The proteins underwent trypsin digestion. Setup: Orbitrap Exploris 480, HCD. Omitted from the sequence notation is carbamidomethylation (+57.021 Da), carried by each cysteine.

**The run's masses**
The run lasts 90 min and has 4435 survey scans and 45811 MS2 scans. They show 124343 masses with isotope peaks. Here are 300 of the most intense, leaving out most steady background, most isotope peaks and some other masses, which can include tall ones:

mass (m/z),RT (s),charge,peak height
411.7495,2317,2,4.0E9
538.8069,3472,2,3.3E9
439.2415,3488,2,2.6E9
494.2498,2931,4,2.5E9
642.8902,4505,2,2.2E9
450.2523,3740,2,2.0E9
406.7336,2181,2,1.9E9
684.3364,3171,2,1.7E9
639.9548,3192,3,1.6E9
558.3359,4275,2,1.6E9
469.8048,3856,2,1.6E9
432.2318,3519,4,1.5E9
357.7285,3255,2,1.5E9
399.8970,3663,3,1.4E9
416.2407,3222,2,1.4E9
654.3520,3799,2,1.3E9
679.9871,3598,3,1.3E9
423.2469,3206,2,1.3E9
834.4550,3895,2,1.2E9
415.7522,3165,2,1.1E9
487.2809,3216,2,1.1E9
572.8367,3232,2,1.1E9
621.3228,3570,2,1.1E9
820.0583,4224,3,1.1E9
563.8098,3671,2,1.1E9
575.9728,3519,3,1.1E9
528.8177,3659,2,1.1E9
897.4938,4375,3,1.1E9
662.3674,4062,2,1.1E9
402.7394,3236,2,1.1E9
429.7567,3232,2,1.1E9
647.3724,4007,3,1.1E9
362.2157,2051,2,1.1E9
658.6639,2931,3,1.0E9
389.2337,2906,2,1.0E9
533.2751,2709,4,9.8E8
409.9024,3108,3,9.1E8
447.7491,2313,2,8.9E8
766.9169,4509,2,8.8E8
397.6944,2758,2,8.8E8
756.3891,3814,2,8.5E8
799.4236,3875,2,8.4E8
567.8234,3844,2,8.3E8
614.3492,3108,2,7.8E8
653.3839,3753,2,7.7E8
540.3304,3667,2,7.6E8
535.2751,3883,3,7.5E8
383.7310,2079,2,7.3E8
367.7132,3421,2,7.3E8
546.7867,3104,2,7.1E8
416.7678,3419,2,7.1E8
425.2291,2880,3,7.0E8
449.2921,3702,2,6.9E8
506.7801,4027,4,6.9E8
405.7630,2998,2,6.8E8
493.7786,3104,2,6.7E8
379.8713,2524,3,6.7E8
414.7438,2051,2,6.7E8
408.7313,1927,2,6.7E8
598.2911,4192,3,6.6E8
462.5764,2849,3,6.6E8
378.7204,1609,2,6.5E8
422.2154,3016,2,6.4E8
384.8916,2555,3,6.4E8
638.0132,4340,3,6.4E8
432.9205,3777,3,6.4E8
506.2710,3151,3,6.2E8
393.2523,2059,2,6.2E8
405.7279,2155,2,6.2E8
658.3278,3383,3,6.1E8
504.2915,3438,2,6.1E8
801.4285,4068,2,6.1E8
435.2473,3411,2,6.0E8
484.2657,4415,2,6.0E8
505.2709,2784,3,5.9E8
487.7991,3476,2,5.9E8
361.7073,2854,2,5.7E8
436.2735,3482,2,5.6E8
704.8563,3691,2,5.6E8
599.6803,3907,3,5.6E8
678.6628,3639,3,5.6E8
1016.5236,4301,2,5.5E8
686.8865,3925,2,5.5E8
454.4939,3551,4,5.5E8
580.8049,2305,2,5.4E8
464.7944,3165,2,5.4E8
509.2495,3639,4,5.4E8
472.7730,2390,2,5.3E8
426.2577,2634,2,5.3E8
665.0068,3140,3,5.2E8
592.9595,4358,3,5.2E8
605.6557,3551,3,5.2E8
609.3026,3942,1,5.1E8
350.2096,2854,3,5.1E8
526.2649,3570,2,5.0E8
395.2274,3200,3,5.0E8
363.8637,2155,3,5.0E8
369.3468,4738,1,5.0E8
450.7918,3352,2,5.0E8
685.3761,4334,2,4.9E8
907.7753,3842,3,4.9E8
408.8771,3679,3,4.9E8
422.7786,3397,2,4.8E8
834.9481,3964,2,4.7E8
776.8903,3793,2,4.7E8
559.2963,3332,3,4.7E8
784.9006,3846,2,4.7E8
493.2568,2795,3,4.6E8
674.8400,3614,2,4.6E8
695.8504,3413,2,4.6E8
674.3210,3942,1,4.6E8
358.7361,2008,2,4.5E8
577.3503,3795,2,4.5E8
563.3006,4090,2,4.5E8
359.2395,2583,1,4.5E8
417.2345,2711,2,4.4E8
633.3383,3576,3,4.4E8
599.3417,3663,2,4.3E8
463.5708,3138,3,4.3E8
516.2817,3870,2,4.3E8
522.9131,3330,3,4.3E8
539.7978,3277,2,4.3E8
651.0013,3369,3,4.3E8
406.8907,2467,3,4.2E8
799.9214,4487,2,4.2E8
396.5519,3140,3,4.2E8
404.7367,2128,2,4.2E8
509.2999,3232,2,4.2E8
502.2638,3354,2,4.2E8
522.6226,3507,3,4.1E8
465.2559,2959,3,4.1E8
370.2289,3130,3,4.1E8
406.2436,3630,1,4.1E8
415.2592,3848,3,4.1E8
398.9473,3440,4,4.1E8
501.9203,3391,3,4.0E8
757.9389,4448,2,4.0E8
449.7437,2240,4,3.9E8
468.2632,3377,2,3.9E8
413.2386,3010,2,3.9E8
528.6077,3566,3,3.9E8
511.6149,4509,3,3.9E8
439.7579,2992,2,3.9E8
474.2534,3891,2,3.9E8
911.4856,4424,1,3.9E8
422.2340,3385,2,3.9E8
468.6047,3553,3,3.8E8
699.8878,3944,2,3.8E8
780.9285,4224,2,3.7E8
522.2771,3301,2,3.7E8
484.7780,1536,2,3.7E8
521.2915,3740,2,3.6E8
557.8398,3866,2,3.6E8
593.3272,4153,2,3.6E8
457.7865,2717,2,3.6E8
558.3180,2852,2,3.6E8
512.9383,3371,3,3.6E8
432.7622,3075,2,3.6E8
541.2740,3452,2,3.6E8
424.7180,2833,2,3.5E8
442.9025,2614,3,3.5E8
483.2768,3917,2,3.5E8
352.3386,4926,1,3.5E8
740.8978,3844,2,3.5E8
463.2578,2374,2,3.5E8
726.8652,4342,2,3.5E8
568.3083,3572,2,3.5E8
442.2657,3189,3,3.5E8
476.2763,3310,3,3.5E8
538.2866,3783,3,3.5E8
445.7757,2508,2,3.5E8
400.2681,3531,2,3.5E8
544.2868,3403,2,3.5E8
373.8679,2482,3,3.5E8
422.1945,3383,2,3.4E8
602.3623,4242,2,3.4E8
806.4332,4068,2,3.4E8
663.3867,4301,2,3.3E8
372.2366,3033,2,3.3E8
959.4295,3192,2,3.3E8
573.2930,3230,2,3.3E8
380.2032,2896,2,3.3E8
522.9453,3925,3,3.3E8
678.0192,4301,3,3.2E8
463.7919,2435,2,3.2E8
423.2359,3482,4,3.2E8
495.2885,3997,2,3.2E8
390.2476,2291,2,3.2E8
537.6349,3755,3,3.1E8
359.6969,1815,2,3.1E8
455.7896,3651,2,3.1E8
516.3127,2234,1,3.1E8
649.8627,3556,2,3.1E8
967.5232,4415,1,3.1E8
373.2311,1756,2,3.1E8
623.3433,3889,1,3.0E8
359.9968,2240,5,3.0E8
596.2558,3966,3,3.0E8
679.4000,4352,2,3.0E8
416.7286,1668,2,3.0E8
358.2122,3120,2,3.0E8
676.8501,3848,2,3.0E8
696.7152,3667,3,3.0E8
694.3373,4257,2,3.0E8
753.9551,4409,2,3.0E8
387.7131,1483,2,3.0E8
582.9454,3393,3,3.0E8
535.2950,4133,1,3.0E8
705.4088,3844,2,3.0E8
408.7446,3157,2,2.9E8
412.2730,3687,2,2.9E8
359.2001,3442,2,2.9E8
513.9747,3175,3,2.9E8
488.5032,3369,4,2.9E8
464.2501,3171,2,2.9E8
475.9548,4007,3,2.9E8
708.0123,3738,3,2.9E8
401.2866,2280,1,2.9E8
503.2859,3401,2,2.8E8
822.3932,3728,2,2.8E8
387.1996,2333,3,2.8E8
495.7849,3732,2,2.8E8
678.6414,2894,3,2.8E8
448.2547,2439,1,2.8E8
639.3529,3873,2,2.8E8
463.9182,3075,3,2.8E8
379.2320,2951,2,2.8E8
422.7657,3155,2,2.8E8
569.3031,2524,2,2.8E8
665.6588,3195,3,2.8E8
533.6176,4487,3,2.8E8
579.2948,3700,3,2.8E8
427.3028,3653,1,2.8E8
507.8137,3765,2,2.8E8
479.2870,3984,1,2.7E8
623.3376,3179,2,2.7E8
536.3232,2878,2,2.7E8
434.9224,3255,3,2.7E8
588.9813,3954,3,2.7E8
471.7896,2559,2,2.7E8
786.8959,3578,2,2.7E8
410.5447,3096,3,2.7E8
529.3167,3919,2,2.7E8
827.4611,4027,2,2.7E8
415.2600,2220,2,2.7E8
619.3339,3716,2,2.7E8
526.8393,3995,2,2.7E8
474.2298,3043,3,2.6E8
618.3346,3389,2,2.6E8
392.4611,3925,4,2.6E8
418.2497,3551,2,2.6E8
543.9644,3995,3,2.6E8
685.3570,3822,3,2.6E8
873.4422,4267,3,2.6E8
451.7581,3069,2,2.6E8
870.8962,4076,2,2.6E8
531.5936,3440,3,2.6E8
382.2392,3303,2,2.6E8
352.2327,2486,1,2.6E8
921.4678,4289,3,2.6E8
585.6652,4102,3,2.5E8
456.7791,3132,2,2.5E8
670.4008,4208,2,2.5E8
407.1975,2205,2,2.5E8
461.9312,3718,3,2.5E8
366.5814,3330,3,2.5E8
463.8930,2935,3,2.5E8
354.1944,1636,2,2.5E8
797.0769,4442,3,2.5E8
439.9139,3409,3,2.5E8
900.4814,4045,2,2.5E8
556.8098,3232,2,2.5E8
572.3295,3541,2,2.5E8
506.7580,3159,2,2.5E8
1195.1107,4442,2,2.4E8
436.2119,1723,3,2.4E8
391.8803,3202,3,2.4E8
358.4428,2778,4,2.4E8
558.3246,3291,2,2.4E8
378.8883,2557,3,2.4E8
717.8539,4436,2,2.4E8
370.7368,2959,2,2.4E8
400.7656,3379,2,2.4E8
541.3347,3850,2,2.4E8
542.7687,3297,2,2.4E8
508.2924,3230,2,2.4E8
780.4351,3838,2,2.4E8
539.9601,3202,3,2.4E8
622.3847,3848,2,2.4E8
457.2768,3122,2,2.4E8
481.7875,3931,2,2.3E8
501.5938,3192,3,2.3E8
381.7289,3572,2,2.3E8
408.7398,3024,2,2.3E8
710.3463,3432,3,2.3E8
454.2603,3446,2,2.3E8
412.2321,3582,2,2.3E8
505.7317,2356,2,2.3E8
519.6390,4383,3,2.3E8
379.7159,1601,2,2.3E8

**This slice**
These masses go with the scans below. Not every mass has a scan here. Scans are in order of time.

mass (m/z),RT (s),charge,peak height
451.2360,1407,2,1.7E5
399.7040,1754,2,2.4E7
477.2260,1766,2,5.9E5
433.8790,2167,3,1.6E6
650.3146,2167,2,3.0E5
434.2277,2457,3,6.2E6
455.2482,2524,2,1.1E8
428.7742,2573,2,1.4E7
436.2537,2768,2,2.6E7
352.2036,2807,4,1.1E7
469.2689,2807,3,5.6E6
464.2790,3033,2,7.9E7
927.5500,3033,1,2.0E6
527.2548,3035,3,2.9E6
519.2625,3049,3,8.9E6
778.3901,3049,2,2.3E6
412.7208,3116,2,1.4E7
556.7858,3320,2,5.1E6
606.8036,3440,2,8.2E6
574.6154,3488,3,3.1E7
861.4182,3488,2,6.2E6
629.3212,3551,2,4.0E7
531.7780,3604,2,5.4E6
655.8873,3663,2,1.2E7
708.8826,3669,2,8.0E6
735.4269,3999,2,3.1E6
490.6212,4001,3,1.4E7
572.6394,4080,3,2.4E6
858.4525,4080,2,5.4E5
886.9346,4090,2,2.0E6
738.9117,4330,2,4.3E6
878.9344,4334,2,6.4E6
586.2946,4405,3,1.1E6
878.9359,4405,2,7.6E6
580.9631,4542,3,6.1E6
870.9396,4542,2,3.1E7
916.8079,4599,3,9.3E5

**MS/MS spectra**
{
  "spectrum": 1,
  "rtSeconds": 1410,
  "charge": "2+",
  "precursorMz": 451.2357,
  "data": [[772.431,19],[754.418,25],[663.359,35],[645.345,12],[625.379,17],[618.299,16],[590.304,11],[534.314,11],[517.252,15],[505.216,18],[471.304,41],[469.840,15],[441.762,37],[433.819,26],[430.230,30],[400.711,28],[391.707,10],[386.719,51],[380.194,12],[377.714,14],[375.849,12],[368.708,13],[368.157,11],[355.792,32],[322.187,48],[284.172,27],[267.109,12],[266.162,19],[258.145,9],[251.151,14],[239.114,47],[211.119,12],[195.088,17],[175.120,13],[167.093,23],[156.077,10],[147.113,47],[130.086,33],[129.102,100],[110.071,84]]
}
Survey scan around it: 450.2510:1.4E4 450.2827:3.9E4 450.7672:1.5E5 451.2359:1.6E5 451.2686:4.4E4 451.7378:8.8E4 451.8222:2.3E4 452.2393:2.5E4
Proposed peptide: THEHLHK [high]
Assignments: 110.071 (H immonium); 129.102 (y1-H2O); 130.086 (y1-NH3); 147.113 (y1); 211.119 (a2); 239.114 (b2); 266.162 (y2-H2O); 284.172 (y2); 368.157 (b3); 380.194 (int. EHL); 391.707 (y6-H2O^2); 400.711 (y6^2); 505.216 (b4); 517.252 (int. HEHL); 534.314 (y4); 590.304 (a5); 618.299 (b5); 645.345 (y5-H2O); 663.359 (y5)

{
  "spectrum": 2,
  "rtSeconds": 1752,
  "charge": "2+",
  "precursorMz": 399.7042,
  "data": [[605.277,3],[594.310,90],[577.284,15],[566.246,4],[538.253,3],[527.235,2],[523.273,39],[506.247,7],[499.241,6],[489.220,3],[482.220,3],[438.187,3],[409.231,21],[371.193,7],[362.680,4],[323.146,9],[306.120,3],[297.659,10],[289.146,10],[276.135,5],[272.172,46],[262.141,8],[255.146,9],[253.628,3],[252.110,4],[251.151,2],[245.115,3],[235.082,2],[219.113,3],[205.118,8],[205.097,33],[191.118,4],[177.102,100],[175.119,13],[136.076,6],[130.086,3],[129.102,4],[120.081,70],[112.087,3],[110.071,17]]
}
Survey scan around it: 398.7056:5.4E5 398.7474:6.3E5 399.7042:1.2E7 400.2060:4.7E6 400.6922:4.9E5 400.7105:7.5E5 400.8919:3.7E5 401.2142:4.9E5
Proposed peptide: unassigned

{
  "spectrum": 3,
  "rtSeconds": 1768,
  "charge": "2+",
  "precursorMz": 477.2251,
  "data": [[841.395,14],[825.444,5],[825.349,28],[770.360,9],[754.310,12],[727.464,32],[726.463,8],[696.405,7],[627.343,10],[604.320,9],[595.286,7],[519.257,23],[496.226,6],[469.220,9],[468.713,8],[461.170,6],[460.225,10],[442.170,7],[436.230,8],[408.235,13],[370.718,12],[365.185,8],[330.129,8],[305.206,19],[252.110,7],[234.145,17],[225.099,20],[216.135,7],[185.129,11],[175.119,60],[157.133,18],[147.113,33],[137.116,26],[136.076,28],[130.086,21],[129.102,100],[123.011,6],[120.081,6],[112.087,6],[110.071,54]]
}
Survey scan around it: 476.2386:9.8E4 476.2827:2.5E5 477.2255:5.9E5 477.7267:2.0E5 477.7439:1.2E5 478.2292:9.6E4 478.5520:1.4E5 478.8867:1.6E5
Proposed peptide: KAEEMMSK [high]
Assignments: 129.102 (y1-H2O); 130.086 (y1-NH3); 147.113 (y1); 216.135 (y2-H2O); 234.145 (y2); 330.129 (int. AEE); 365.185 (y3); 461.170 (int. AEEM); 468.713 (precursor-NH3^2); 496.226 (y4); 754.310 (y6); 825.349 (y7)

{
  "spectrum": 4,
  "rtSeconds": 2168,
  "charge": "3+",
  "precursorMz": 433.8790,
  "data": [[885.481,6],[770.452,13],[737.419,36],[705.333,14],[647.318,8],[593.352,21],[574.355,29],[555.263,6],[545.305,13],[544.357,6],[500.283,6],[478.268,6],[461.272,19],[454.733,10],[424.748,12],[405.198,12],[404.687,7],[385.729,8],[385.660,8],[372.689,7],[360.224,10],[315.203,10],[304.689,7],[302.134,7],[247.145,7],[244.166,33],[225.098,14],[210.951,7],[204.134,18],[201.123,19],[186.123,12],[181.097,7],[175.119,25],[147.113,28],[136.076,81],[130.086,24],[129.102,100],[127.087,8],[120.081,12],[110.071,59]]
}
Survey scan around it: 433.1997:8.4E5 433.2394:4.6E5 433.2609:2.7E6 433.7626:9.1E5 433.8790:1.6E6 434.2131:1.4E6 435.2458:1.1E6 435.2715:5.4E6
Proposed peptide: TNKGEEYYAPK [fairly high]
Assignments: 129.102 (y1-H2O); 130.086 (y1-NH3); 136.076 (Y immonium); 147.113 (y1); 244.166 (y2); 315.203 (y3); 478.268 (y4)
Probable co-eluting peptide: KYITGVGK [z=2] - 204.134 (y2); 360.224 (y4); 461.272 (y5); 574.355 (y6); 737.419 (y7)

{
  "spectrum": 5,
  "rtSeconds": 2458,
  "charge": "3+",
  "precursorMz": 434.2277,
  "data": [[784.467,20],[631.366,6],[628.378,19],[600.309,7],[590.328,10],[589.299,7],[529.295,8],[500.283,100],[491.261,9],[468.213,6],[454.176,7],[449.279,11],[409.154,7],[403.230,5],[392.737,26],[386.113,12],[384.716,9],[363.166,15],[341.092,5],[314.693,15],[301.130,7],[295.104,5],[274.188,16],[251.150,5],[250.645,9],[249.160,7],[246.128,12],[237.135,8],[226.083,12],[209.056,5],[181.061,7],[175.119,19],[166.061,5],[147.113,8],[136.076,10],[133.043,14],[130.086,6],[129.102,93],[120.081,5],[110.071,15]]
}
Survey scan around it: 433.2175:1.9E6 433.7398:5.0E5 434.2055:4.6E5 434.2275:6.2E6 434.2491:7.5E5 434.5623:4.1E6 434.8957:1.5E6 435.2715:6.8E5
Proposed peptide: ENCIGVKPVER [high]
Assignments: 133.043 (C(cam) immonium); 175.119 (y1); 226.083 (b2-H2O); 250.645 (y4^2); 314.693 (y5^2); 386.113 (b3-H2O); 392.737 (y7^2); 403.230 (y3); 449.279 (y8^2); 500.283 (y4); 529.295 (y9^2); 628.378 (y5); 784.467 (y7)

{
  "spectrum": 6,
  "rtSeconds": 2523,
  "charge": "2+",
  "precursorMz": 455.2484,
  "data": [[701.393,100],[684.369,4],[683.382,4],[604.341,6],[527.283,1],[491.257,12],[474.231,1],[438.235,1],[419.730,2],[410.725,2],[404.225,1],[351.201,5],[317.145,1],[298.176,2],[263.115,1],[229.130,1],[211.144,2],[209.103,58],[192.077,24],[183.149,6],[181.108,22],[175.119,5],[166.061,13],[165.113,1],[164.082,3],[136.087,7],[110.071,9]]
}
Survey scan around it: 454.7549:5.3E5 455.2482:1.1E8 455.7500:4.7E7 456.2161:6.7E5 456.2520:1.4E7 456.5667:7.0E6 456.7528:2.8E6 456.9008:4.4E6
Proposed peptide: AHPISSAAR [high]
Assignments: 110.071 (H immonium); 175.119 (y1); 181.108 (a2); 183.149 (int. PI-CO); 209.103 (b2); 211.144 (int. PI); 229.130 (y2-NH3); 298.176 (int. PIS); 317.145 (int. SSAA); 351.201 (y7^2); 404.225 (y4); 410.725 (y8-H2O^2); 419.730 (y8^2); 474.231 (y5-NH3); 491.257 (y5); 527.283 (int. PISSAA); 604.341 (y6); 683.382 (y7-H2O); 684.369 (y7-NH3); 701.393 (y7)

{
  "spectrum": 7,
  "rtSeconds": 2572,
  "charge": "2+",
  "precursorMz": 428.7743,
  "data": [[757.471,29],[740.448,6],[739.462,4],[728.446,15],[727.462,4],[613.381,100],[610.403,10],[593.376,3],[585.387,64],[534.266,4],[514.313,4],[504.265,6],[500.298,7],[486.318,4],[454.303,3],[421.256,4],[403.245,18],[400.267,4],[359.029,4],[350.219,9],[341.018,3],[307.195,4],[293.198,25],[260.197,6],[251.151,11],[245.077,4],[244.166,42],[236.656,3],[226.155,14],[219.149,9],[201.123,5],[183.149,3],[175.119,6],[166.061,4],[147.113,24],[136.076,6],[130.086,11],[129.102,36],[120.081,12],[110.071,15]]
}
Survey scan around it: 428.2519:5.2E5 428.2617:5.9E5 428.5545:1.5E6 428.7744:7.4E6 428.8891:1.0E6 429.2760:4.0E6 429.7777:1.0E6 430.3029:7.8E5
Proposed peptide: VFRPLPK [high]
Assignments: 120.081 (F immonium); 129.102 (y1-H2O); 130.086 (y1-NH3); 147.113 (y1); 219.149 (a2); 226.155 (y2-H2O); 244.166 (y2); 307.195 (b5^2); 403.245 (b3); 454.303 (y4); 500.298 (b4); 514.313 (int. FRPL); 585.387 (a5); 593.376 (y5-NH3); 610.403 (y5); 613.381 (b5); 740.448 (y6-NH3); 757.471 (y6)

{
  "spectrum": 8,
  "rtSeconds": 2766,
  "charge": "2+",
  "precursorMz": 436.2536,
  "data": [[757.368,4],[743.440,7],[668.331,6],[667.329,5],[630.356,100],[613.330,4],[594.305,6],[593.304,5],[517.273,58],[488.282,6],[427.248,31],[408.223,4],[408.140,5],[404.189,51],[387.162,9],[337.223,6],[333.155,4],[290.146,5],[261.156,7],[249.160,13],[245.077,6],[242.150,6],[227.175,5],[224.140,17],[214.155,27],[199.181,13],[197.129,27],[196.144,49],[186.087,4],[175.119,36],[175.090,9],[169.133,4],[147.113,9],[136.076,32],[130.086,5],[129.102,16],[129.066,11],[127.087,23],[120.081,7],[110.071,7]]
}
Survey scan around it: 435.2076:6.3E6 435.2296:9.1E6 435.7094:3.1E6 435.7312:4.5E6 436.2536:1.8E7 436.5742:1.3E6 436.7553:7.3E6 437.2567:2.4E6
Proposed peptide: QILINDR [high]
Assignments: 175.119 (y1); 199.181 (int. IL-CO); 214.155 (a2); 224.140 (b2-H2O); 227.175 (int. IL); 242.150 (b2); 290.146 (y2); 337.223 (b3-H2O); 387.162 (y3-NH3); 404.189 (y3); 427.248 (precursor-H2O^2); 517.273 (y4); 613.330 (y5-NH3); 630.356 (y5); 743.440 (y6)

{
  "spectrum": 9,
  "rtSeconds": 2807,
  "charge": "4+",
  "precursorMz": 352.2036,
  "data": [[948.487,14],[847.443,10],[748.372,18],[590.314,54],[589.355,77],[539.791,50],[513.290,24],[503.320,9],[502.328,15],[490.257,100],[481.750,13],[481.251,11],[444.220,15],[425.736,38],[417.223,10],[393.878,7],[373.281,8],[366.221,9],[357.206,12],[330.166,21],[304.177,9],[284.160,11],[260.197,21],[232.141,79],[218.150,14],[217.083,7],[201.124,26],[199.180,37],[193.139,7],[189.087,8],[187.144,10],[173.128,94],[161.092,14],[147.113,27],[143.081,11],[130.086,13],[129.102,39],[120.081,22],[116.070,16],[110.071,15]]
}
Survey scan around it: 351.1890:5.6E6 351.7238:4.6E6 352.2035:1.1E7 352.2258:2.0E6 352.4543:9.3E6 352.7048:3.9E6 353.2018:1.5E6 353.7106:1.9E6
Proposed peptide: LITVEHIRPDGR [high]
Assignments: 110.071 (H immonium); 173.128 (int. TV-CO); 199.180 (a2); 201.124 (int. TV); 232.141 (y2); 284.160 (y7^3); 330.166 (int. TVE); 357.206 (y6^2); 393.878 (y10^3); 417.223 (y7-NH3^2); 425.736 (y7^2); 444.220 (y4); 481.251 (y8-H2O^2); 481.750 (y8-H2O^2 isotope); 490.257 (y8^2); 539.791 (y9^2); 590.314 (y10^2)

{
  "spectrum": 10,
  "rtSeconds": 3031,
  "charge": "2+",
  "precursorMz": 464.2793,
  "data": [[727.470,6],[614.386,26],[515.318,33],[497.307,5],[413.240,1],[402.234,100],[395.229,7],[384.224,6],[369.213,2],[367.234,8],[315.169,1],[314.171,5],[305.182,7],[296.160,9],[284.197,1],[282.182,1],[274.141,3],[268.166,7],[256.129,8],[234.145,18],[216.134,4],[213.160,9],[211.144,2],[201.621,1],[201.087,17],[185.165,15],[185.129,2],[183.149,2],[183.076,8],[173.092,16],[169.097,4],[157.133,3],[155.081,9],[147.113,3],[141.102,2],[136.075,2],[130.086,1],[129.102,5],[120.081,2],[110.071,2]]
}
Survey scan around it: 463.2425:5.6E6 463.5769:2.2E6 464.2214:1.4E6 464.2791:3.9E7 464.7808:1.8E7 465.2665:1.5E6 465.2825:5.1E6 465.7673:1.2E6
Proposed peptide: EAIVIPASK [high]
Assignments: 129.102 (y1-H2O); 130.086 (y1-NH3); 141.102 (int. PA-CO); 147.113 (y1); 157.133 (int. AI-CO); 169.097 (int. PA); 173.092 (a2); 183.076 (b2-H2O); 183.149 (int. IP-CO); 185.129 (int. AI); 185.165 (int. IV-CO); 201.087 (b2); 201.621 (y4^2); 211.144 (int. IP); 213.160 (int. IV); 216.134 (y2-H2O); 234.145 (y2); 256.129 (int. PAS); 282.182 (int. IPA); 284.197 (int. AIV); 296.160 (b3-H2O); 305.182 (y3); 314.171 (b3); 369.213 (int. IPAS); 384.224 (y4-H2O); 395.229 (b4-H2O); 402.234 (y4); 413.240 (b4); 497.307 (y5-H2O); 515.318 (y5); 614.386 (y6); 727.470 (y7)

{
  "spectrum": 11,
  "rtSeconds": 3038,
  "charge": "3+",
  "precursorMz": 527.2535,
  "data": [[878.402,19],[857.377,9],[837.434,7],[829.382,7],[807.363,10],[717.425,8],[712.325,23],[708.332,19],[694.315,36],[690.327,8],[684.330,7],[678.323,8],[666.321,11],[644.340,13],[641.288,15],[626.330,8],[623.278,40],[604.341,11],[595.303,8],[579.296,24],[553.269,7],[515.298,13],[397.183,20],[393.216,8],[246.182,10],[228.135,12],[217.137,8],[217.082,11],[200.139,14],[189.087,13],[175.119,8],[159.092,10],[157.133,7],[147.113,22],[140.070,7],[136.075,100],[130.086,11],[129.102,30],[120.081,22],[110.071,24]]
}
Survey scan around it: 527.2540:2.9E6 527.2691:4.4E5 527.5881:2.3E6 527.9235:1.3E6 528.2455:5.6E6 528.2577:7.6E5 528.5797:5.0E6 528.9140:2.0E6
Proposed peptide: ETMLNLAEECNKK [fairly high]
Assignments: 129.102 (y1-H2O); 130.086 (y1-NH3); 147.113 (y1); 553.269 (y9^2); 666.321 (y11-H2O^2); 678.323 (y5); 807.363 (y6); 878.402 (y7)
Probable co-eluting peptide: EERPEAYEWM(ox)VK [z=3] - 246.182 (y2); 393.216 (y3); 579.296 (y4); 641.288 (b5); 708.332 (y5); 712.325 (b6)

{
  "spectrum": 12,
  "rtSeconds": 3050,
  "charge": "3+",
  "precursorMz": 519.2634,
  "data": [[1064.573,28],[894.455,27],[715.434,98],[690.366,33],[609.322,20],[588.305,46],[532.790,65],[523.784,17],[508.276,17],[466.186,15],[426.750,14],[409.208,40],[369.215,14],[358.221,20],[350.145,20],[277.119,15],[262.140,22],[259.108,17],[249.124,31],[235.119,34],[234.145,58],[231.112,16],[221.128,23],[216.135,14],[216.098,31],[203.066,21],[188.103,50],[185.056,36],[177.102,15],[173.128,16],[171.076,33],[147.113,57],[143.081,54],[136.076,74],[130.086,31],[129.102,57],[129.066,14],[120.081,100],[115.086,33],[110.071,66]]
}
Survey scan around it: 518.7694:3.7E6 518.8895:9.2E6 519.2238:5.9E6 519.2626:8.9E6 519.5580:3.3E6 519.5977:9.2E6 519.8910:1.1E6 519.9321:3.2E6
Proposed peptide: NTFEPDHPGTLISK [fairly high]
Assignments: 110.071 (H immonium); 120.081 (F immonium); 129.102 (y1-H2O); 130.086 (y1-NH3); 147.113 (y1); 188.103 (a2); 216.098 (b2); 216.135 (y2-H2O); 221.128 (int. TF-CO); 231.112 (int. TF-H2O); 234.145 (y2); 235.119 (int. HP); 249.124 (int. TF); 259.108 (int. FE-H2O); 277.119 (int. FE); 350.145 (int. PDH); 358.221 (y7^2); 369.215 (int. PGTL); 426.750 (y8^2); 523.784 (y10-H2O^2); 532.790 (y10^2); 588.305 (y11-H2O^2); 715.434 (y7); 1064.573 (y10)

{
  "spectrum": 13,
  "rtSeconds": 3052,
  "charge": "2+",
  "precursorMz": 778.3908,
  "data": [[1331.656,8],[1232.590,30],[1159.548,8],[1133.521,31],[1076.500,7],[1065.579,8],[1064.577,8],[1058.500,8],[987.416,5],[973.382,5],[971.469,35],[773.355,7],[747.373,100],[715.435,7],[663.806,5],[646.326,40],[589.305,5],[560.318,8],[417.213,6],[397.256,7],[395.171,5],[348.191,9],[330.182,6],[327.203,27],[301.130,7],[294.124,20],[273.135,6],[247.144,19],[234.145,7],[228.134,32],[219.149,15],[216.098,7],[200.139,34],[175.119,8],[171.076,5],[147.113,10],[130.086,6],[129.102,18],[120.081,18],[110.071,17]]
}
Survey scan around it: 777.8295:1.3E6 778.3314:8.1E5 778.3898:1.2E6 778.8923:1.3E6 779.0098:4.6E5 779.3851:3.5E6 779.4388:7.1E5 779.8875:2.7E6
The same neutral mass as scan 12, in a different charge state and at about the same time. The peaks in common include scan 12's b2, y1, y2, y7 and y10.
Proposed peptide: NTFEPDHPGTLISK [fairly high]
Assignments: 110.071 (H immonium); 120.081 (F immonium); 129.102 (y1-H2O); 130.086 (y1-NH3); 147.113 (y1); 216.098 (b2); 234.145 (y2); 715.435 (y7); 1064.577 (y10); 1065.579 (y10 isotope)

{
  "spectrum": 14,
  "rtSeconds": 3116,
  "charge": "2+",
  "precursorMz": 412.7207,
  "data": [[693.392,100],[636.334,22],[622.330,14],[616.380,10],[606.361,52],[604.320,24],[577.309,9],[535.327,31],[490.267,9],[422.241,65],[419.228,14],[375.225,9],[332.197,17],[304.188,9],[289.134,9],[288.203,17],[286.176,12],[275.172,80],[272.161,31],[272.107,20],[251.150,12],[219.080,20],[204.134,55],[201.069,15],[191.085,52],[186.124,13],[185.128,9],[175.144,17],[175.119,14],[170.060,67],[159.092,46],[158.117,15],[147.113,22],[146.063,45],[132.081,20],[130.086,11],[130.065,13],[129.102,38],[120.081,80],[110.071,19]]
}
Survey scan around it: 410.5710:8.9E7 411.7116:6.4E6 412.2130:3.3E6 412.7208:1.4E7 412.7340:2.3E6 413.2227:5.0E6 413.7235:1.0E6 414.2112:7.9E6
Proposed peptide: MSAIFAGK [low] / MSALFAGK [low]
Assignments for the first candidate: 120.081 (F immonium); 129.102 (y1-H2O); 130.086 (y1-NH3); 147.113 (y1); 185.128 (int. AI); 186.124 (y2-H2O); 191.085 (a2); 201.069 (b2-H2O); 204.134 (y2); 219.080 (b2); 272.107 (b3-H2O); 272.161 (int. SAI); 275.172 (y3); 332.197 (int. AIF); 419.228 (int. SAIF); 422.241 (y4); 535.327 (y5); 606.361 (y6); 693.392 (y7)

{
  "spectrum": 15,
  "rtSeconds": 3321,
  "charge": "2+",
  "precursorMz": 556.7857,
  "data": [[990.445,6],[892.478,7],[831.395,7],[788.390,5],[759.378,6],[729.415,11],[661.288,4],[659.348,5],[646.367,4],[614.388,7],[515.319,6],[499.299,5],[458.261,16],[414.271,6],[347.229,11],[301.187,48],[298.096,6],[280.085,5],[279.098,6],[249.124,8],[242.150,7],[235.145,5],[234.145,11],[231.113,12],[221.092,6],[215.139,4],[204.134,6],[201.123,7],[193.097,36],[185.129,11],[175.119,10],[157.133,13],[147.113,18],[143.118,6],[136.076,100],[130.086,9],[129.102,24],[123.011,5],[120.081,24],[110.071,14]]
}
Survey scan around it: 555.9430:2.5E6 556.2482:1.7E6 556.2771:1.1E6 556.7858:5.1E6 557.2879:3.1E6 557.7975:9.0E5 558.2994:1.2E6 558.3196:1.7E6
Proposed peptide: GYYDVTLPGK [high]
Assignments: 129.102 (y1-H2O); 130.086 (y1-NH3); 136.076 (Y immonium); 147.113 (y1); 193.097 (a2); 201.123 (int. VT); 204.134 (y2); 215.139 (int. TL); 221.092 (b2); 279.098 (int. YD); 301.187 (y3); 414.271 (y4); 515.319 (y5); 614.388 (y6); 729.415 (y7); 892.478 (y8)

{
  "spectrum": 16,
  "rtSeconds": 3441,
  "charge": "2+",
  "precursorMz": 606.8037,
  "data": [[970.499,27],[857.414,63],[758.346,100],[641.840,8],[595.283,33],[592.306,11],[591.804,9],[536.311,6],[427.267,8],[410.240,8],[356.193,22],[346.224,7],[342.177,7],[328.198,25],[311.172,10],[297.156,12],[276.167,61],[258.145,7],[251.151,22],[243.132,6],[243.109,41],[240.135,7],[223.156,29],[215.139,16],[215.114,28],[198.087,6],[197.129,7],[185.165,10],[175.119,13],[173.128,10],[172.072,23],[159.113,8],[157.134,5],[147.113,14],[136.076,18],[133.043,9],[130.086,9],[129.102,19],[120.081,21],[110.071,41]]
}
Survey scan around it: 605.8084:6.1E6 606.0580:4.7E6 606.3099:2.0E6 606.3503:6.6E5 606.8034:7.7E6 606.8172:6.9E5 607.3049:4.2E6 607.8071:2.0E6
Proposed peptide: GGGALVYGFDTR [high]
Assignments: 120.081 (F immonium); 136.076 (Y immonium); 172.072 (b3); 175.119 (y1); 215.114 (a4); 243.109 (b4); 276.167 (y2); 328.198 (a5); 356.193 (b5); 595.283 (y5); 758.346 (y6); 857.414 (y7); 970.499 (y8)

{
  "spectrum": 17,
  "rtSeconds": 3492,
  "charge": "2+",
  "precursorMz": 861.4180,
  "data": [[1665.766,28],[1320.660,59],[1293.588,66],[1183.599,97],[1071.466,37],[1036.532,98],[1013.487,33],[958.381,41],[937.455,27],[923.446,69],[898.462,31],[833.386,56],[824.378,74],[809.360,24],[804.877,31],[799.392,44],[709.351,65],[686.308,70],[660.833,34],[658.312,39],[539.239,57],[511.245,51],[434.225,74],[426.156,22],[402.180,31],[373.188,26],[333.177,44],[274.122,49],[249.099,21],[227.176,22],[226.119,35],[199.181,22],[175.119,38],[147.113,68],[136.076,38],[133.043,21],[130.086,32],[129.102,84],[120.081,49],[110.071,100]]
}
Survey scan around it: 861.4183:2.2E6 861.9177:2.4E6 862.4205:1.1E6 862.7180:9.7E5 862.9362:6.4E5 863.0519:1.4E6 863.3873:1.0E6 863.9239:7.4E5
Proposed peptide: ICQHFLVDFQTGEK [high]
Assignments: 110.071 (H immonium); 120.081 (F immonium); 129.102 (y1-H2O); 130.086 (y1-NH3); 133.043 (C(cam) immonium); 147.113 (y1); 274.122 (b2); 333.177 (y3); 402.180 (b3); 426.156 (int. CQH); 434.225 (y4); 511.245 (a4); 539.239 (b4); 658.312 (a5); 660.833 (y11^2); 686.308 (b5); 709.351 (y6); 799.392 (b6); 804.877 (y13^2); 824.378 (y7); 898.462 (b7); 923.446 (y8); 1013.487 (b8); 1036.532 (y9); 1183.599 (y10); 1320.660 (y11)

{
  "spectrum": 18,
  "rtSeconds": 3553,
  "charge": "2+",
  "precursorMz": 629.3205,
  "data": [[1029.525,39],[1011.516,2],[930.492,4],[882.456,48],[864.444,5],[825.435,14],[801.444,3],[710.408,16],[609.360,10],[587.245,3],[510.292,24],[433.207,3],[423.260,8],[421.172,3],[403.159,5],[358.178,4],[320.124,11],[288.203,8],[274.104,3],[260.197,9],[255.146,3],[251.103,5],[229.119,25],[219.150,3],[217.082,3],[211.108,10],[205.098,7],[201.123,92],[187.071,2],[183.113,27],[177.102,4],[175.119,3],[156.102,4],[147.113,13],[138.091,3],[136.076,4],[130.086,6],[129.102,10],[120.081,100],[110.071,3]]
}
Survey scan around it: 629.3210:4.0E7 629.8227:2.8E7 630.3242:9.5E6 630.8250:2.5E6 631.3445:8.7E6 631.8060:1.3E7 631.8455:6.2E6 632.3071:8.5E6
Proposed peptide: EVFGDTVSYLK [high]
Assignments: 120.081 (F immonium); 129.102 (y1-H2O); 130.086 (y1-NH3); 136.076 (Y immonium); 147.113 (y1); 177.102 (int. FG-CO); 201.123 (a2); 205.098 (int. FG); 211.108 (b2-H2O); 217.082 (int. DT); 229.119 (b2); 251.103 (int. SY); 260.197 (y2); 274.104 (int. GDT); 320.124 (int. FGD); 358.178 (b3-H2O); 421.172 (int. FGDT); 423.260 (y3); 433.207 (b4); 510.292 (y4); 609.360 (y5); 710.408 (y6); 825.435 (y7); 864.444 (y8-H2O); 882.456 (y8); 1011.516 (y9-H2O); 1029.525 (y9)

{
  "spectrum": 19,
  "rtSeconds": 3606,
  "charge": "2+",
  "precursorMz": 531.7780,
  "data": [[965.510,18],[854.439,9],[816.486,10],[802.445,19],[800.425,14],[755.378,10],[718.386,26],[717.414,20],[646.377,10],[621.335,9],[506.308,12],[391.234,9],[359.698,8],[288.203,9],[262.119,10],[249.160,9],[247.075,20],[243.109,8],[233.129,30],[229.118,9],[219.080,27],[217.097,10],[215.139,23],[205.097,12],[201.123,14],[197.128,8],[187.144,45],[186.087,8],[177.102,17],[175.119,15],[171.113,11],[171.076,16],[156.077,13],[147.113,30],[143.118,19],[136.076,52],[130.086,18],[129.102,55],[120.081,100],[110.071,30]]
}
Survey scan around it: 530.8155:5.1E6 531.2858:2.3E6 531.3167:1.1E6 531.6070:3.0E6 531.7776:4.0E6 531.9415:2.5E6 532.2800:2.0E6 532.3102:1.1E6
Proposed peptide: DMVAAVLSEK [fairly high]
Assignments: 129.102 (y1-H2O); 130.086 (y1-NH3); 147.113 (y1); 219.080 (a2); 247.075 (b2); 646.377 (y6); 717.414 (y7); 816.486 (y8)

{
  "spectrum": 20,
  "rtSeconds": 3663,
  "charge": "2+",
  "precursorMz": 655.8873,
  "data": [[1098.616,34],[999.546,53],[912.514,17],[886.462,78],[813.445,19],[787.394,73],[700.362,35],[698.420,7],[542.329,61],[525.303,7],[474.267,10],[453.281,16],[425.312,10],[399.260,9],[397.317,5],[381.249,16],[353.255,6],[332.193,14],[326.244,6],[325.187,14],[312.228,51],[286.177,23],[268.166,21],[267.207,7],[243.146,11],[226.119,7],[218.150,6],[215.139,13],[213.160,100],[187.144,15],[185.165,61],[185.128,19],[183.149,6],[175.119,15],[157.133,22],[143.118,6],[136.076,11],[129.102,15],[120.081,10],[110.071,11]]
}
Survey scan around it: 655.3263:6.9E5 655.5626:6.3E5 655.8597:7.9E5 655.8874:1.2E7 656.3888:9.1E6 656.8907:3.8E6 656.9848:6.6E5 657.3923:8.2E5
Proposed peptide: VLVIVSPEAVER [high]
Assignments: 175.119 (y1); 185.165 (a2); 213.160 (b2); 312.228 (b3); 326.244 (int. LVI); 397.317 (a4); 425.312 (b4); 474.267 (y4); 700.362 (y6); 787.394 (y7); 886.462 (y8); 999.546 (y9); 1098.616 (y10)
Probable co-eluting peptide: ALTLVDGVPINKA [z=2] - 185.128 (b2); 218.150 (y2); 286.177 (b3); 332.193 (y3); 399.260 (b4); 542.329 (y5); 698.420 (y7); 813.445 (y8); 912.514 (y9)

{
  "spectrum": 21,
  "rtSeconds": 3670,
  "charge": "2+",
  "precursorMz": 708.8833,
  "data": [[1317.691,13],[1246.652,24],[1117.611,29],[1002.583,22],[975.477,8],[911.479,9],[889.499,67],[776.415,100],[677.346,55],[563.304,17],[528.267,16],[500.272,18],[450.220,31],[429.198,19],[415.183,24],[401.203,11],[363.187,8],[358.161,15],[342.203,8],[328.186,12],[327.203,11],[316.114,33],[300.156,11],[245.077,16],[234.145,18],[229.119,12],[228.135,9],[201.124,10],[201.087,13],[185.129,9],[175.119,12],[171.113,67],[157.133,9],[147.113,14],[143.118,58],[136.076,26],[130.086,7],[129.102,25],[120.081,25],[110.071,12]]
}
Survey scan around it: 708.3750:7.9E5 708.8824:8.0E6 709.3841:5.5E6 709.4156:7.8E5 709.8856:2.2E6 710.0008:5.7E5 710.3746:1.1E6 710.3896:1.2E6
Proposed peptide: VAEDLIVNLSESK [high]
Assignments: 129.102 (y1-H2O); 130.086 (y1-NH3); 143.118 (a2); 147.113 (y1); 171.113 (b2); 201.087 (int. AE); 201.124 (int. LS); 228.135 (int. NL); 229.119 (int. DL); 234.145 (y2); 245.077 (int. ED); 300.156 (b3); 316.114 (int. AED); 327.203 (int. IVN); 342.203 (int. DLI); 358.161 (int. EDL); 363.187 (y3); 415.183 (b4); 429.198 (int. AEDL); 450.220 (y4); 500.272 (a5); 528.267 (b5); 563.304 (y5); 677.346 (y6); 776.415 (y7); 889.499 (y8); 1002.583 (y9); 1117.611 (y10); 1246.652 (y11); 1317.691 (y12)

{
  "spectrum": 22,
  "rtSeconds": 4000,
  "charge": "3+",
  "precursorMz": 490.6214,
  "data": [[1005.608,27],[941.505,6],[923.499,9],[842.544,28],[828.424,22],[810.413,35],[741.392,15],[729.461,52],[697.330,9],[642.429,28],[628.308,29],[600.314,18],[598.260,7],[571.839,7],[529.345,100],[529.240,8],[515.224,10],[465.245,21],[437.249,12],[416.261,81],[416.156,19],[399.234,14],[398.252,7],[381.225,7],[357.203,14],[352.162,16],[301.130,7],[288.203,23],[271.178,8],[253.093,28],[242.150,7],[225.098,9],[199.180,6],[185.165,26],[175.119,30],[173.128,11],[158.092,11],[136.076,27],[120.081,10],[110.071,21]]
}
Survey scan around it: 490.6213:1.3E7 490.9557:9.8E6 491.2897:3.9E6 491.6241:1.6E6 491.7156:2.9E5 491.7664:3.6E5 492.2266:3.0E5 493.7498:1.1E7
Proposed peptide: LVDHYLSLLQLR [high]
Assignments: 110.071 (H immonium); 136.076 (Y immonium); 158.092 (y1-NH3); 175.119 (y1); 185.165 (a2); 225.098 (int. DH-CO); 242.150 (int. LQ); 253.093 (int. DH); 271.178 (y2-NH3); 288.203 (y2); 301.130 (int. HY); 352.162 (int. VDH); 398.252 (y3-H2O); 399.234 (y3-NH3); 416.156 (int. DHY); 416.261 (y3); 437.249 (a4); 465.245 (b4); 515.224 (int. VDHY); 529.240 (int. DHYL); 529.345 (y4); 571.839 (y9^2); 600.314 (a5); 628.308 (b5); 642.429 (y5); 729.461 (y6); 741.392 (b6); 810.413 (b7-H2O); 828.424 (b7); 842.544 (y7); 923.499 (b8-H2O); 941.505 (b8); 1005.608 (y8)

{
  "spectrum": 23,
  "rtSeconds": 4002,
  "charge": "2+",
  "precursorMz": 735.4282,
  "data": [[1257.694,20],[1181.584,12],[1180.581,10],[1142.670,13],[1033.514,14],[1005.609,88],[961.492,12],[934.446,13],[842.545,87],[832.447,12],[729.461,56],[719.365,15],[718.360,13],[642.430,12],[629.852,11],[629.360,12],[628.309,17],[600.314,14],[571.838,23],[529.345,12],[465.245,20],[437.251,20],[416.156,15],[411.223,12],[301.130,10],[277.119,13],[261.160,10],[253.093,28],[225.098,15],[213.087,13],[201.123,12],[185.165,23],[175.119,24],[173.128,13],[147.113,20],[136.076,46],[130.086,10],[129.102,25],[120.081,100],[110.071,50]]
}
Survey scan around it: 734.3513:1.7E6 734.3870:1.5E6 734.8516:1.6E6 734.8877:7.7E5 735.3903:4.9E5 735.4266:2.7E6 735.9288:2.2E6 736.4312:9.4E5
The same neutral mass as scan 22, in a different charge state and at about the same time. The peaks in common include that scan's b5, y1, y4, y5, y6, y7, y8 and y9^2.
Proposed peptide: LVDHYLSLLQLR [high]
Assignments: 110.071 (H immonium); 136.076 (Y immonium); 173.128 (int. LS-CO); 175.119 (y1); 185.165 (a2); 201.123 (int. LS); 225.098 (int. DH-CO); 253.093 (int. DH); 301.130 (int. HY); 416.156 (int. DHY); 437.251 (a4); 465.245 (b4); 529.345 (y4); 571.838 (y9^2); 600.314 (a5); 628.309 (b5); 642.430 (y5); 729.461 (y6); 842.545 (y7); 1005.609 (y8); 1142.670 (y9); 1257.694 (y10)

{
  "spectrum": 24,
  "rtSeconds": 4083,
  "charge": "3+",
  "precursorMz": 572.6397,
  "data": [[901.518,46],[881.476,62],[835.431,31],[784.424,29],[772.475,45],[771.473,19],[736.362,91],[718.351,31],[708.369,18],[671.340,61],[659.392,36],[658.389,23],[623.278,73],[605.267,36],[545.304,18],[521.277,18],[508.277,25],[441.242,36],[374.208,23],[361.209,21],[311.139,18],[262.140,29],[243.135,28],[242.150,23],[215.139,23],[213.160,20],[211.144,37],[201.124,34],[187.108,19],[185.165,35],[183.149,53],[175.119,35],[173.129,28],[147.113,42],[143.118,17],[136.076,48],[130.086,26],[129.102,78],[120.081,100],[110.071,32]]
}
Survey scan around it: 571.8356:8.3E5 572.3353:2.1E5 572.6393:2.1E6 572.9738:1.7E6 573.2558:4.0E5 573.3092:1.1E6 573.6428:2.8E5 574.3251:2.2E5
Proposed peptide: ELDHGALVPLYFVDK [high]
Assignments: 110.071 (H immonium); 120.081 (F immonium); 129.102 (y1-H2O); 130.086 (y1-NH3); 136.076 (Y immonium); 147.113 (y1); 183.149 (int. PL-CO); 185.165 (int. LV-CO); 211.144 (int. PL); 213.160 (int. LV); 215.139 (a2); 242.150 (int. GAL); 243.135 (b2); 262.140 (y2); 311.139 (int. YF); 361.209 (y3); 374.208 (int. PLY); 441.242 (y7^2); 508.277 (y4); 521.277 (int. PLYF); 605.267 (b6-H2O); 623.278 (b6); 671.340 (y5); 708.369 (a7); 718.351 (b7-H2O); 736.362 (b7); 784.424 (y6); 835.431 (b8); 881.476 (y7)

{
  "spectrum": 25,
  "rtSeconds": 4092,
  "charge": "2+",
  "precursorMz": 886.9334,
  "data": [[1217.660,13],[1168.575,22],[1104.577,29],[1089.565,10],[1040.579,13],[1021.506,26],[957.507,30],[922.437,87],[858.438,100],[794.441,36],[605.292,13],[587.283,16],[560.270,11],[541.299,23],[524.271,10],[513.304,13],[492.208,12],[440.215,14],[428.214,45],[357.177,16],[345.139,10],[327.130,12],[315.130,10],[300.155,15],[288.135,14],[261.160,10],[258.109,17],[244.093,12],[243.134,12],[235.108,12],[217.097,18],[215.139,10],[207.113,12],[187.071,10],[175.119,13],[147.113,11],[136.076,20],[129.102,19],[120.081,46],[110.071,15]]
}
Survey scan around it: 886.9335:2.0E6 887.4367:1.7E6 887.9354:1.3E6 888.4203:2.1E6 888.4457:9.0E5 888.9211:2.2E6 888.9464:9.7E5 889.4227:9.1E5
Proposed peptide: FSAGELFVPEM(ox)LM(ox)AAK [fairly high]
Assignments: 120.081 (F immonium); 129.102 (y1-H2O); 147.113 (y1); 207.113 (a2); 217.097 (b2-H2O); 235.108 (b2); 258.109 (int. AGE); 288.135 (b3-H2O); 300.155 (int. GEL); 345.139 (int. SAGE); 492.208 (b5); 587.283 (b6-H2O); 605.292 (b6); 858.438 (y8-CH4SO); 922.437 (y8); 957.507 (y9-CH4SO); 1021.506 (y9); 1104.577 (y10-CH4SO); 1168.575 (y10); 1217.660 (y11-CH4SO)

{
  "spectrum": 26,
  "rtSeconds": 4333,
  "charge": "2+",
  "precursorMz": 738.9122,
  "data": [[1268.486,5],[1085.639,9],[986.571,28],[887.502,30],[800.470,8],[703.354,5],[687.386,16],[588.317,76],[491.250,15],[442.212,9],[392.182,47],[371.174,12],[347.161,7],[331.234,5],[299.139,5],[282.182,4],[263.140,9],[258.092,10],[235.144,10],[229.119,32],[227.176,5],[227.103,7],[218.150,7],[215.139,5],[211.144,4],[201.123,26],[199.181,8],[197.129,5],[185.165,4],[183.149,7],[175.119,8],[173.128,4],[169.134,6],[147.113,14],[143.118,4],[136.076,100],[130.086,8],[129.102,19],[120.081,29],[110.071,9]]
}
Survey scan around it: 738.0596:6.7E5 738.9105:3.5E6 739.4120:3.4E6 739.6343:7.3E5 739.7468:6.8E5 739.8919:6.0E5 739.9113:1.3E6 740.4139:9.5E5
Proposed peptide: DLYVVSIVPCIAK [high]
Assignments: 129.102 (y1-H2O); 130.086 (y1-NH3); 136.076 (Y immonium); 147.113 (y1); 169.134 (int. VP-CO); 197.129 (int. VP); 201.123 (a2); 218.150 (y2); 229.119 (b2); 235.144 (int. YV-CO); 258.092 (int. PC); 263.140 (int. YV); 331.234 (y3); 371.174 (int. PCI); 392.182 (b3); 442.212 (int. PCIA); 491.250 (b4); 588.317 (y5); 687.386 (y6); 800.470 (y7); 887.502 (y8); 1085.639 (y10)

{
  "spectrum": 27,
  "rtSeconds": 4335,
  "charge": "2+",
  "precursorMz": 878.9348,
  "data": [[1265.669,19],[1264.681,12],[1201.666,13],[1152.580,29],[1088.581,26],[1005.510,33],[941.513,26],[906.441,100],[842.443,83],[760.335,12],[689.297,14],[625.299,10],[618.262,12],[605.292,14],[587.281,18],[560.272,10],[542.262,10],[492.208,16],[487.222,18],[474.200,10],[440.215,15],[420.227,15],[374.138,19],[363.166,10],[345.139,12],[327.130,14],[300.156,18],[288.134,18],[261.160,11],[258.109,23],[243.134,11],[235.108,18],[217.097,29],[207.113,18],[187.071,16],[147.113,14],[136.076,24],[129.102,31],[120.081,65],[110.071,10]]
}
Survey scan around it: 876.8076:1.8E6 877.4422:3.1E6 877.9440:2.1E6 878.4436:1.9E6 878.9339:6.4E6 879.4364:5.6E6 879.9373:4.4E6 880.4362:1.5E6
Relative to scan 25, the neutral mass is about 16.00 Da lighter. The peaks in common include scan 25's b2, b5, b6 and y1. Moved by the same mass: scan 25's y8 to 906.441, y9 to 1005.510, y10 to 1152.580.
Proposed peptide: FSAGELFVPEM(ox)LMAAK [fairly high]
Assignments: 120.081 (F immonium); 129.102 (y1-H2O); 147.113 (y1); 187.071 (int. GE); 207.113 (a2); 217.097 (b2-H2O); 235.108 (b2); 243.134 (int. EL); 258.109 (int. AGE); 261.160 (int. LF); 288.134 (b3-H2O); 300.156 (int. GEL); 345.139 (int. SAGE); 363.166 (b4); 374.138 (int. PEM(ox)); 420.227 (y4); 474.200 (b5-H2O); 487.222 (int. PEM(ox)L); 492.208 (b5); 587.281 (b6-H2O); 605.292 (b6); 618.262 (int. PEM(ox)LM); 689.297 (int. PEM(ox)LMA); 842.443 (y8-CH4SO); 906.441 (y8); 941.513 (y9-CH4SO); 1005.510 (y9); 1088.581 (y10-CH4SO); 1152.580 (y10); 1201.666 (y11-CH4SO); 1265.669 (y11)

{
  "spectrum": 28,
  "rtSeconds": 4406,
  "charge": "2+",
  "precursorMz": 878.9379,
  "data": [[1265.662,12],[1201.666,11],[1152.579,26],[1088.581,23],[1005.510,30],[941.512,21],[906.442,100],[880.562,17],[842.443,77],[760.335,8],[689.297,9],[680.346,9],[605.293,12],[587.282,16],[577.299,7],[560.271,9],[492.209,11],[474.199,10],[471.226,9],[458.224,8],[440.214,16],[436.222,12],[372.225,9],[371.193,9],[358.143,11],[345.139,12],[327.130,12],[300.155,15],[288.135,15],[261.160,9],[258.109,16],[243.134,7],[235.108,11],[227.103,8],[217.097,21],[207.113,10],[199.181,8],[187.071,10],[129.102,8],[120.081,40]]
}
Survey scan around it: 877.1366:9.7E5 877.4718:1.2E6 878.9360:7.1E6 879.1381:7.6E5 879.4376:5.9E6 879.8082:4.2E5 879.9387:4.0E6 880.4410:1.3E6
Same precursor as scan 27. A modification may sit on another residue here, which would move the fragments between the two sites. The peaks in common include that scan's b2, b5, b6, y8, y9, y10 and y11.
Proposed peptide: FSAGELFVPEMLM(ox)AAK [fairly high]
Assignments: 120.081 (F immonium); 129.102 (y1-H2O); 187.071 (int. GE); 207.113 (a2); 217.097 (b2-H2O); 227.103 (int. PE); 235.108 (b2); 243.134 (int. EL); 258.109 (int. AGE); 261.160 (int. LF); 288.135 (b3-H2O); 300.155 (int. GEL); 345.139 (int. SAGE); 358.143 (int. PEM); 371.193 (int. AGEL); 372.225 (y4-CH4SO); 436.222 (y4); 471.226 (int. PEML); 474.199 (b5-H2O); 492.209 (b5); 577.299 (a6); 587.282 (b6-H2O); 605.293 (b6); 680.346 (y6); 689.297 (int. PEMLM(ox)A); 842.443 (y8-CH4SO); 906.442 (y8); 941.512 (y9-CH4SO); 1005.510 (y9); 1088.581 (y10-CH4SO); 1152.579 (y10); 1201.666 (y11-CH4SO); 1265.662 (y11)

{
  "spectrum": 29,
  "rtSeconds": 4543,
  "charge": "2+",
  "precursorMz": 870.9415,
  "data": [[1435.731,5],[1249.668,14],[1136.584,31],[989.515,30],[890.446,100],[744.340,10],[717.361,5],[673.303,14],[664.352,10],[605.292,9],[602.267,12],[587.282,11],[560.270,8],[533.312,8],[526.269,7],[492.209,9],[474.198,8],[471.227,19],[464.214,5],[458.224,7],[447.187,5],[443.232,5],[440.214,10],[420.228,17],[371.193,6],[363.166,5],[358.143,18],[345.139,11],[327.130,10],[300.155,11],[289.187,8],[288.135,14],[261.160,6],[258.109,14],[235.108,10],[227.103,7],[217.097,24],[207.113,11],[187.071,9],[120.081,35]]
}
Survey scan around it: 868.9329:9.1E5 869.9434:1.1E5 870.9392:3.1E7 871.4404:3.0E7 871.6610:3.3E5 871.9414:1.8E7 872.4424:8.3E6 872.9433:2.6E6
Against scan 27, the neutral mass is about 15.99 Da lighter. Recurring here: scan 27's b2, b4, b5, b6 and y4. Shifted by that mass: that scan's y8 to 890.446, y9 to 989.515, y10 to 1136.584, y11 to 1249.668.
Proposed peptide: FSAGELFVPEMLMAAK [high]
Assignments: 120.081 (F immonium); 187.071 (int. GE); 207.113 (a2); 217.097 (b2-H2O); 227.103 (int. PE); 235.108 (b2); 258.109 (int. AGE); 261.160 (int. LF); 288.135 (b3-H2O); 289.187 (y3); 300.155 (int. GEL); 345.139 (int. SAGE); 358.143 (int. PEM); 363.166 (b4); 371.193 (int. AGEL); 420.228 (y4); 464.214 (a5); 471.227 (int. PEML); 474.198 (b5-H2O); 492.209 (b5); 533.312 (y5); 587.282 (b6-H2O); 602.267 (int. PEMLM); 605.292 (b6); 664.352 (y6); 673.303 (int. PEMLMA); 890.446 (y8); 989.515 (y9); 1136.584 (y10); 1249.668 (y11); 1435.731 (y13)

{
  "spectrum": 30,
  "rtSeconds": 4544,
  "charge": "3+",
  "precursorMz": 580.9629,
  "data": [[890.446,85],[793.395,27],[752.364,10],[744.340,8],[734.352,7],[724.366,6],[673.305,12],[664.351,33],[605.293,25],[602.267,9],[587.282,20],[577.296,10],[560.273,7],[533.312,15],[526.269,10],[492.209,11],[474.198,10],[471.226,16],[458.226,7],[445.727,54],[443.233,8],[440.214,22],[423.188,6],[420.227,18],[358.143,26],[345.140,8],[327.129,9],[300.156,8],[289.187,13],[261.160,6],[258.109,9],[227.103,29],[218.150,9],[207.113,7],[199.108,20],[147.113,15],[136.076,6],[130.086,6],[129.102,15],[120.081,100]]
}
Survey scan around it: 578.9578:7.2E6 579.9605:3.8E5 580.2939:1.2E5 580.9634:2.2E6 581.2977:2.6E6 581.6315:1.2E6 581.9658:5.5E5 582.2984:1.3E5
Same neutral mass as scan 29, at another charge and at about the same time. Recurring here: scan 29's b5, b6, y3, y4, y5, y6 and y8.
Proposed peptide: FSAGELFVPEMLMAAK [high]
Assignments: 120.081 (F immonium); 129.102 (y1-H2O); 130.086 (y1-NH3); 147.113 (y1); 199.108 (int. PE-CO); 207.113 (a2); 218.150 (y2); 227.103 (int. PE); 258.109 (int. AGE); 261.160 (int. LF); 289.187 (y3); 300.156 (int. GEL); 345.140 (int. SAGE); 358.143 (int. PEM); 420.227 (y4); 445.727 (y8^2); 471.226 (int. PEML); 474.198 (b5-H2O); 492.209 (b5); 533.312 (y5); 577.296 (a6); 587.282 (b6-H2O); 602.267 (int. PEMLM); 605.293 (b6); 664.351 (y6); 673.305 (int. PEMLMA); 724.366 (a7); 734.352 (b7-H2O); 752.364 (b7); 793.395 (y7); 890.446 (y8)

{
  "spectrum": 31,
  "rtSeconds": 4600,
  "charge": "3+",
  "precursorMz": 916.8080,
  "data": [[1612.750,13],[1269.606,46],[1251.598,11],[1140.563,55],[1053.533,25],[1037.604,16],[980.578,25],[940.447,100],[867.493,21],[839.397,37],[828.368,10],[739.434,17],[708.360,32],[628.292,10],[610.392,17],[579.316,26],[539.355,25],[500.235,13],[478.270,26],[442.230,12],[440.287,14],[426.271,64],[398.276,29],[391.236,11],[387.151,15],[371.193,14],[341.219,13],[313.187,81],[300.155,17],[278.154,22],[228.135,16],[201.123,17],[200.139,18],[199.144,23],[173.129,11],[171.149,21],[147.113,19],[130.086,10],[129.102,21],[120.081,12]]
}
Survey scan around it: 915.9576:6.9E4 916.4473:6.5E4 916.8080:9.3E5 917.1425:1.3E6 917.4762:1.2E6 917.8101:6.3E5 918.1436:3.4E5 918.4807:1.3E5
Proposed peptide: VVNIIAEQLGVDDIESITMETSIMK [high]
Assignments: 129.102 (y1-H2O); 130.086 (y1-NH3); 147.113 (y1); 171.149 (a2); 173.129 (int. SI-CO); 199.144 (b2); 200.139 (int. NI-CO); 201.123 (int. SI); 228.135 (int. NI); 278.154 (y2); 313.187 (b3); 341.219 (int. NII); 371.193 (int. EQL); 387.151 (int. GVDD); 391.236 (y3); 398.276 (a4); 426.271 (b4); 440.287 (int. VNII); 442.230 (int. IAEQ); 478.270 (y4); 539.355 (b5); 579.316 (y5); 610.392 (b6); 708.360 (y6); 739.434 (b7); 839.397 (y7); 867.493 (b8); 940.447 (y8); 980.578 (b9); 1037.604 (b10); 1053.533 (y9); 1140.563 (y10); 1251.598 (y11-H2O); 1269.606 (y11); 1612.750 (y14)

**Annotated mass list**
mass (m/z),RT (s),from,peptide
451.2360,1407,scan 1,THEHLHK
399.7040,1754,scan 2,unassigned
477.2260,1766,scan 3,KAEEMMSK
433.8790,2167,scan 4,TNKGEEYYAPK
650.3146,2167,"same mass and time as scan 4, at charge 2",TNKGEEYYAPK
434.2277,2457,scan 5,ENCIGVKPVER
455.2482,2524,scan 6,AHPISSAAR
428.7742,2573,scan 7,VFRPLPK
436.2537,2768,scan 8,QILINDR
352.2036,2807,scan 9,LITVEHIRPDGR
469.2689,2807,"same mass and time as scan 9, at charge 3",LITVEHIRPDGR
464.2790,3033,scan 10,EAIVIPASK
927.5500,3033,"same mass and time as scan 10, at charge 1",EAIVIPASK
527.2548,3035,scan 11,ETMLNLAEECNKK
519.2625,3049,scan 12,NTFEPDHPGTLISK
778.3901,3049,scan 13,NTFEPDHPGTLISK
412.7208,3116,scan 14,MSAIFAGK (I or L uncertain)
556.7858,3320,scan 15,GYYDVTLPGK
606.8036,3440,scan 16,GGGALVYGFDTR
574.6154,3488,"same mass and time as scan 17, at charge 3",ICQHFLVDFQTGEK
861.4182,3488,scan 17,ICQHFLVDFQTGEK
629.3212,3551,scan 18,EVFGDTVSYLK
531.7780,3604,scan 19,DMVAAVLSEK
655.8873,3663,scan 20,VLVIVSPEAVER
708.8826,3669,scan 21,VAEDLIVNLSESK
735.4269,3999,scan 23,LVDHYLSLLQLR
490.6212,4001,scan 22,LVDHYLSLLQLR
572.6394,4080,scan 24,ELDHGALVPLYFVDK
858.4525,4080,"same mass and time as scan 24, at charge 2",ELDHGALVPLYFVDK
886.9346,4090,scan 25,FSAGELFVPEM(ox)LM(ox)AAK
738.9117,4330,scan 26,DLYVVSIVPCIAK
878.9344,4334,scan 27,FSAGELFVPEM(ox)LMAAK
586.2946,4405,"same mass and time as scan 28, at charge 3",FSAGELFVPEMLM(ox)AAK
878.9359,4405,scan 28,FSAGELFVPEMLM(ox)AAK
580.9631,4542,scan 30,FSAGELFVPEMLMAAK
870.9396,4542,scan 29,FSAGELFVPEMLMAAK
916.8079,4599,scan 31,VVNIIAEQLGVDDIESITMETSIMK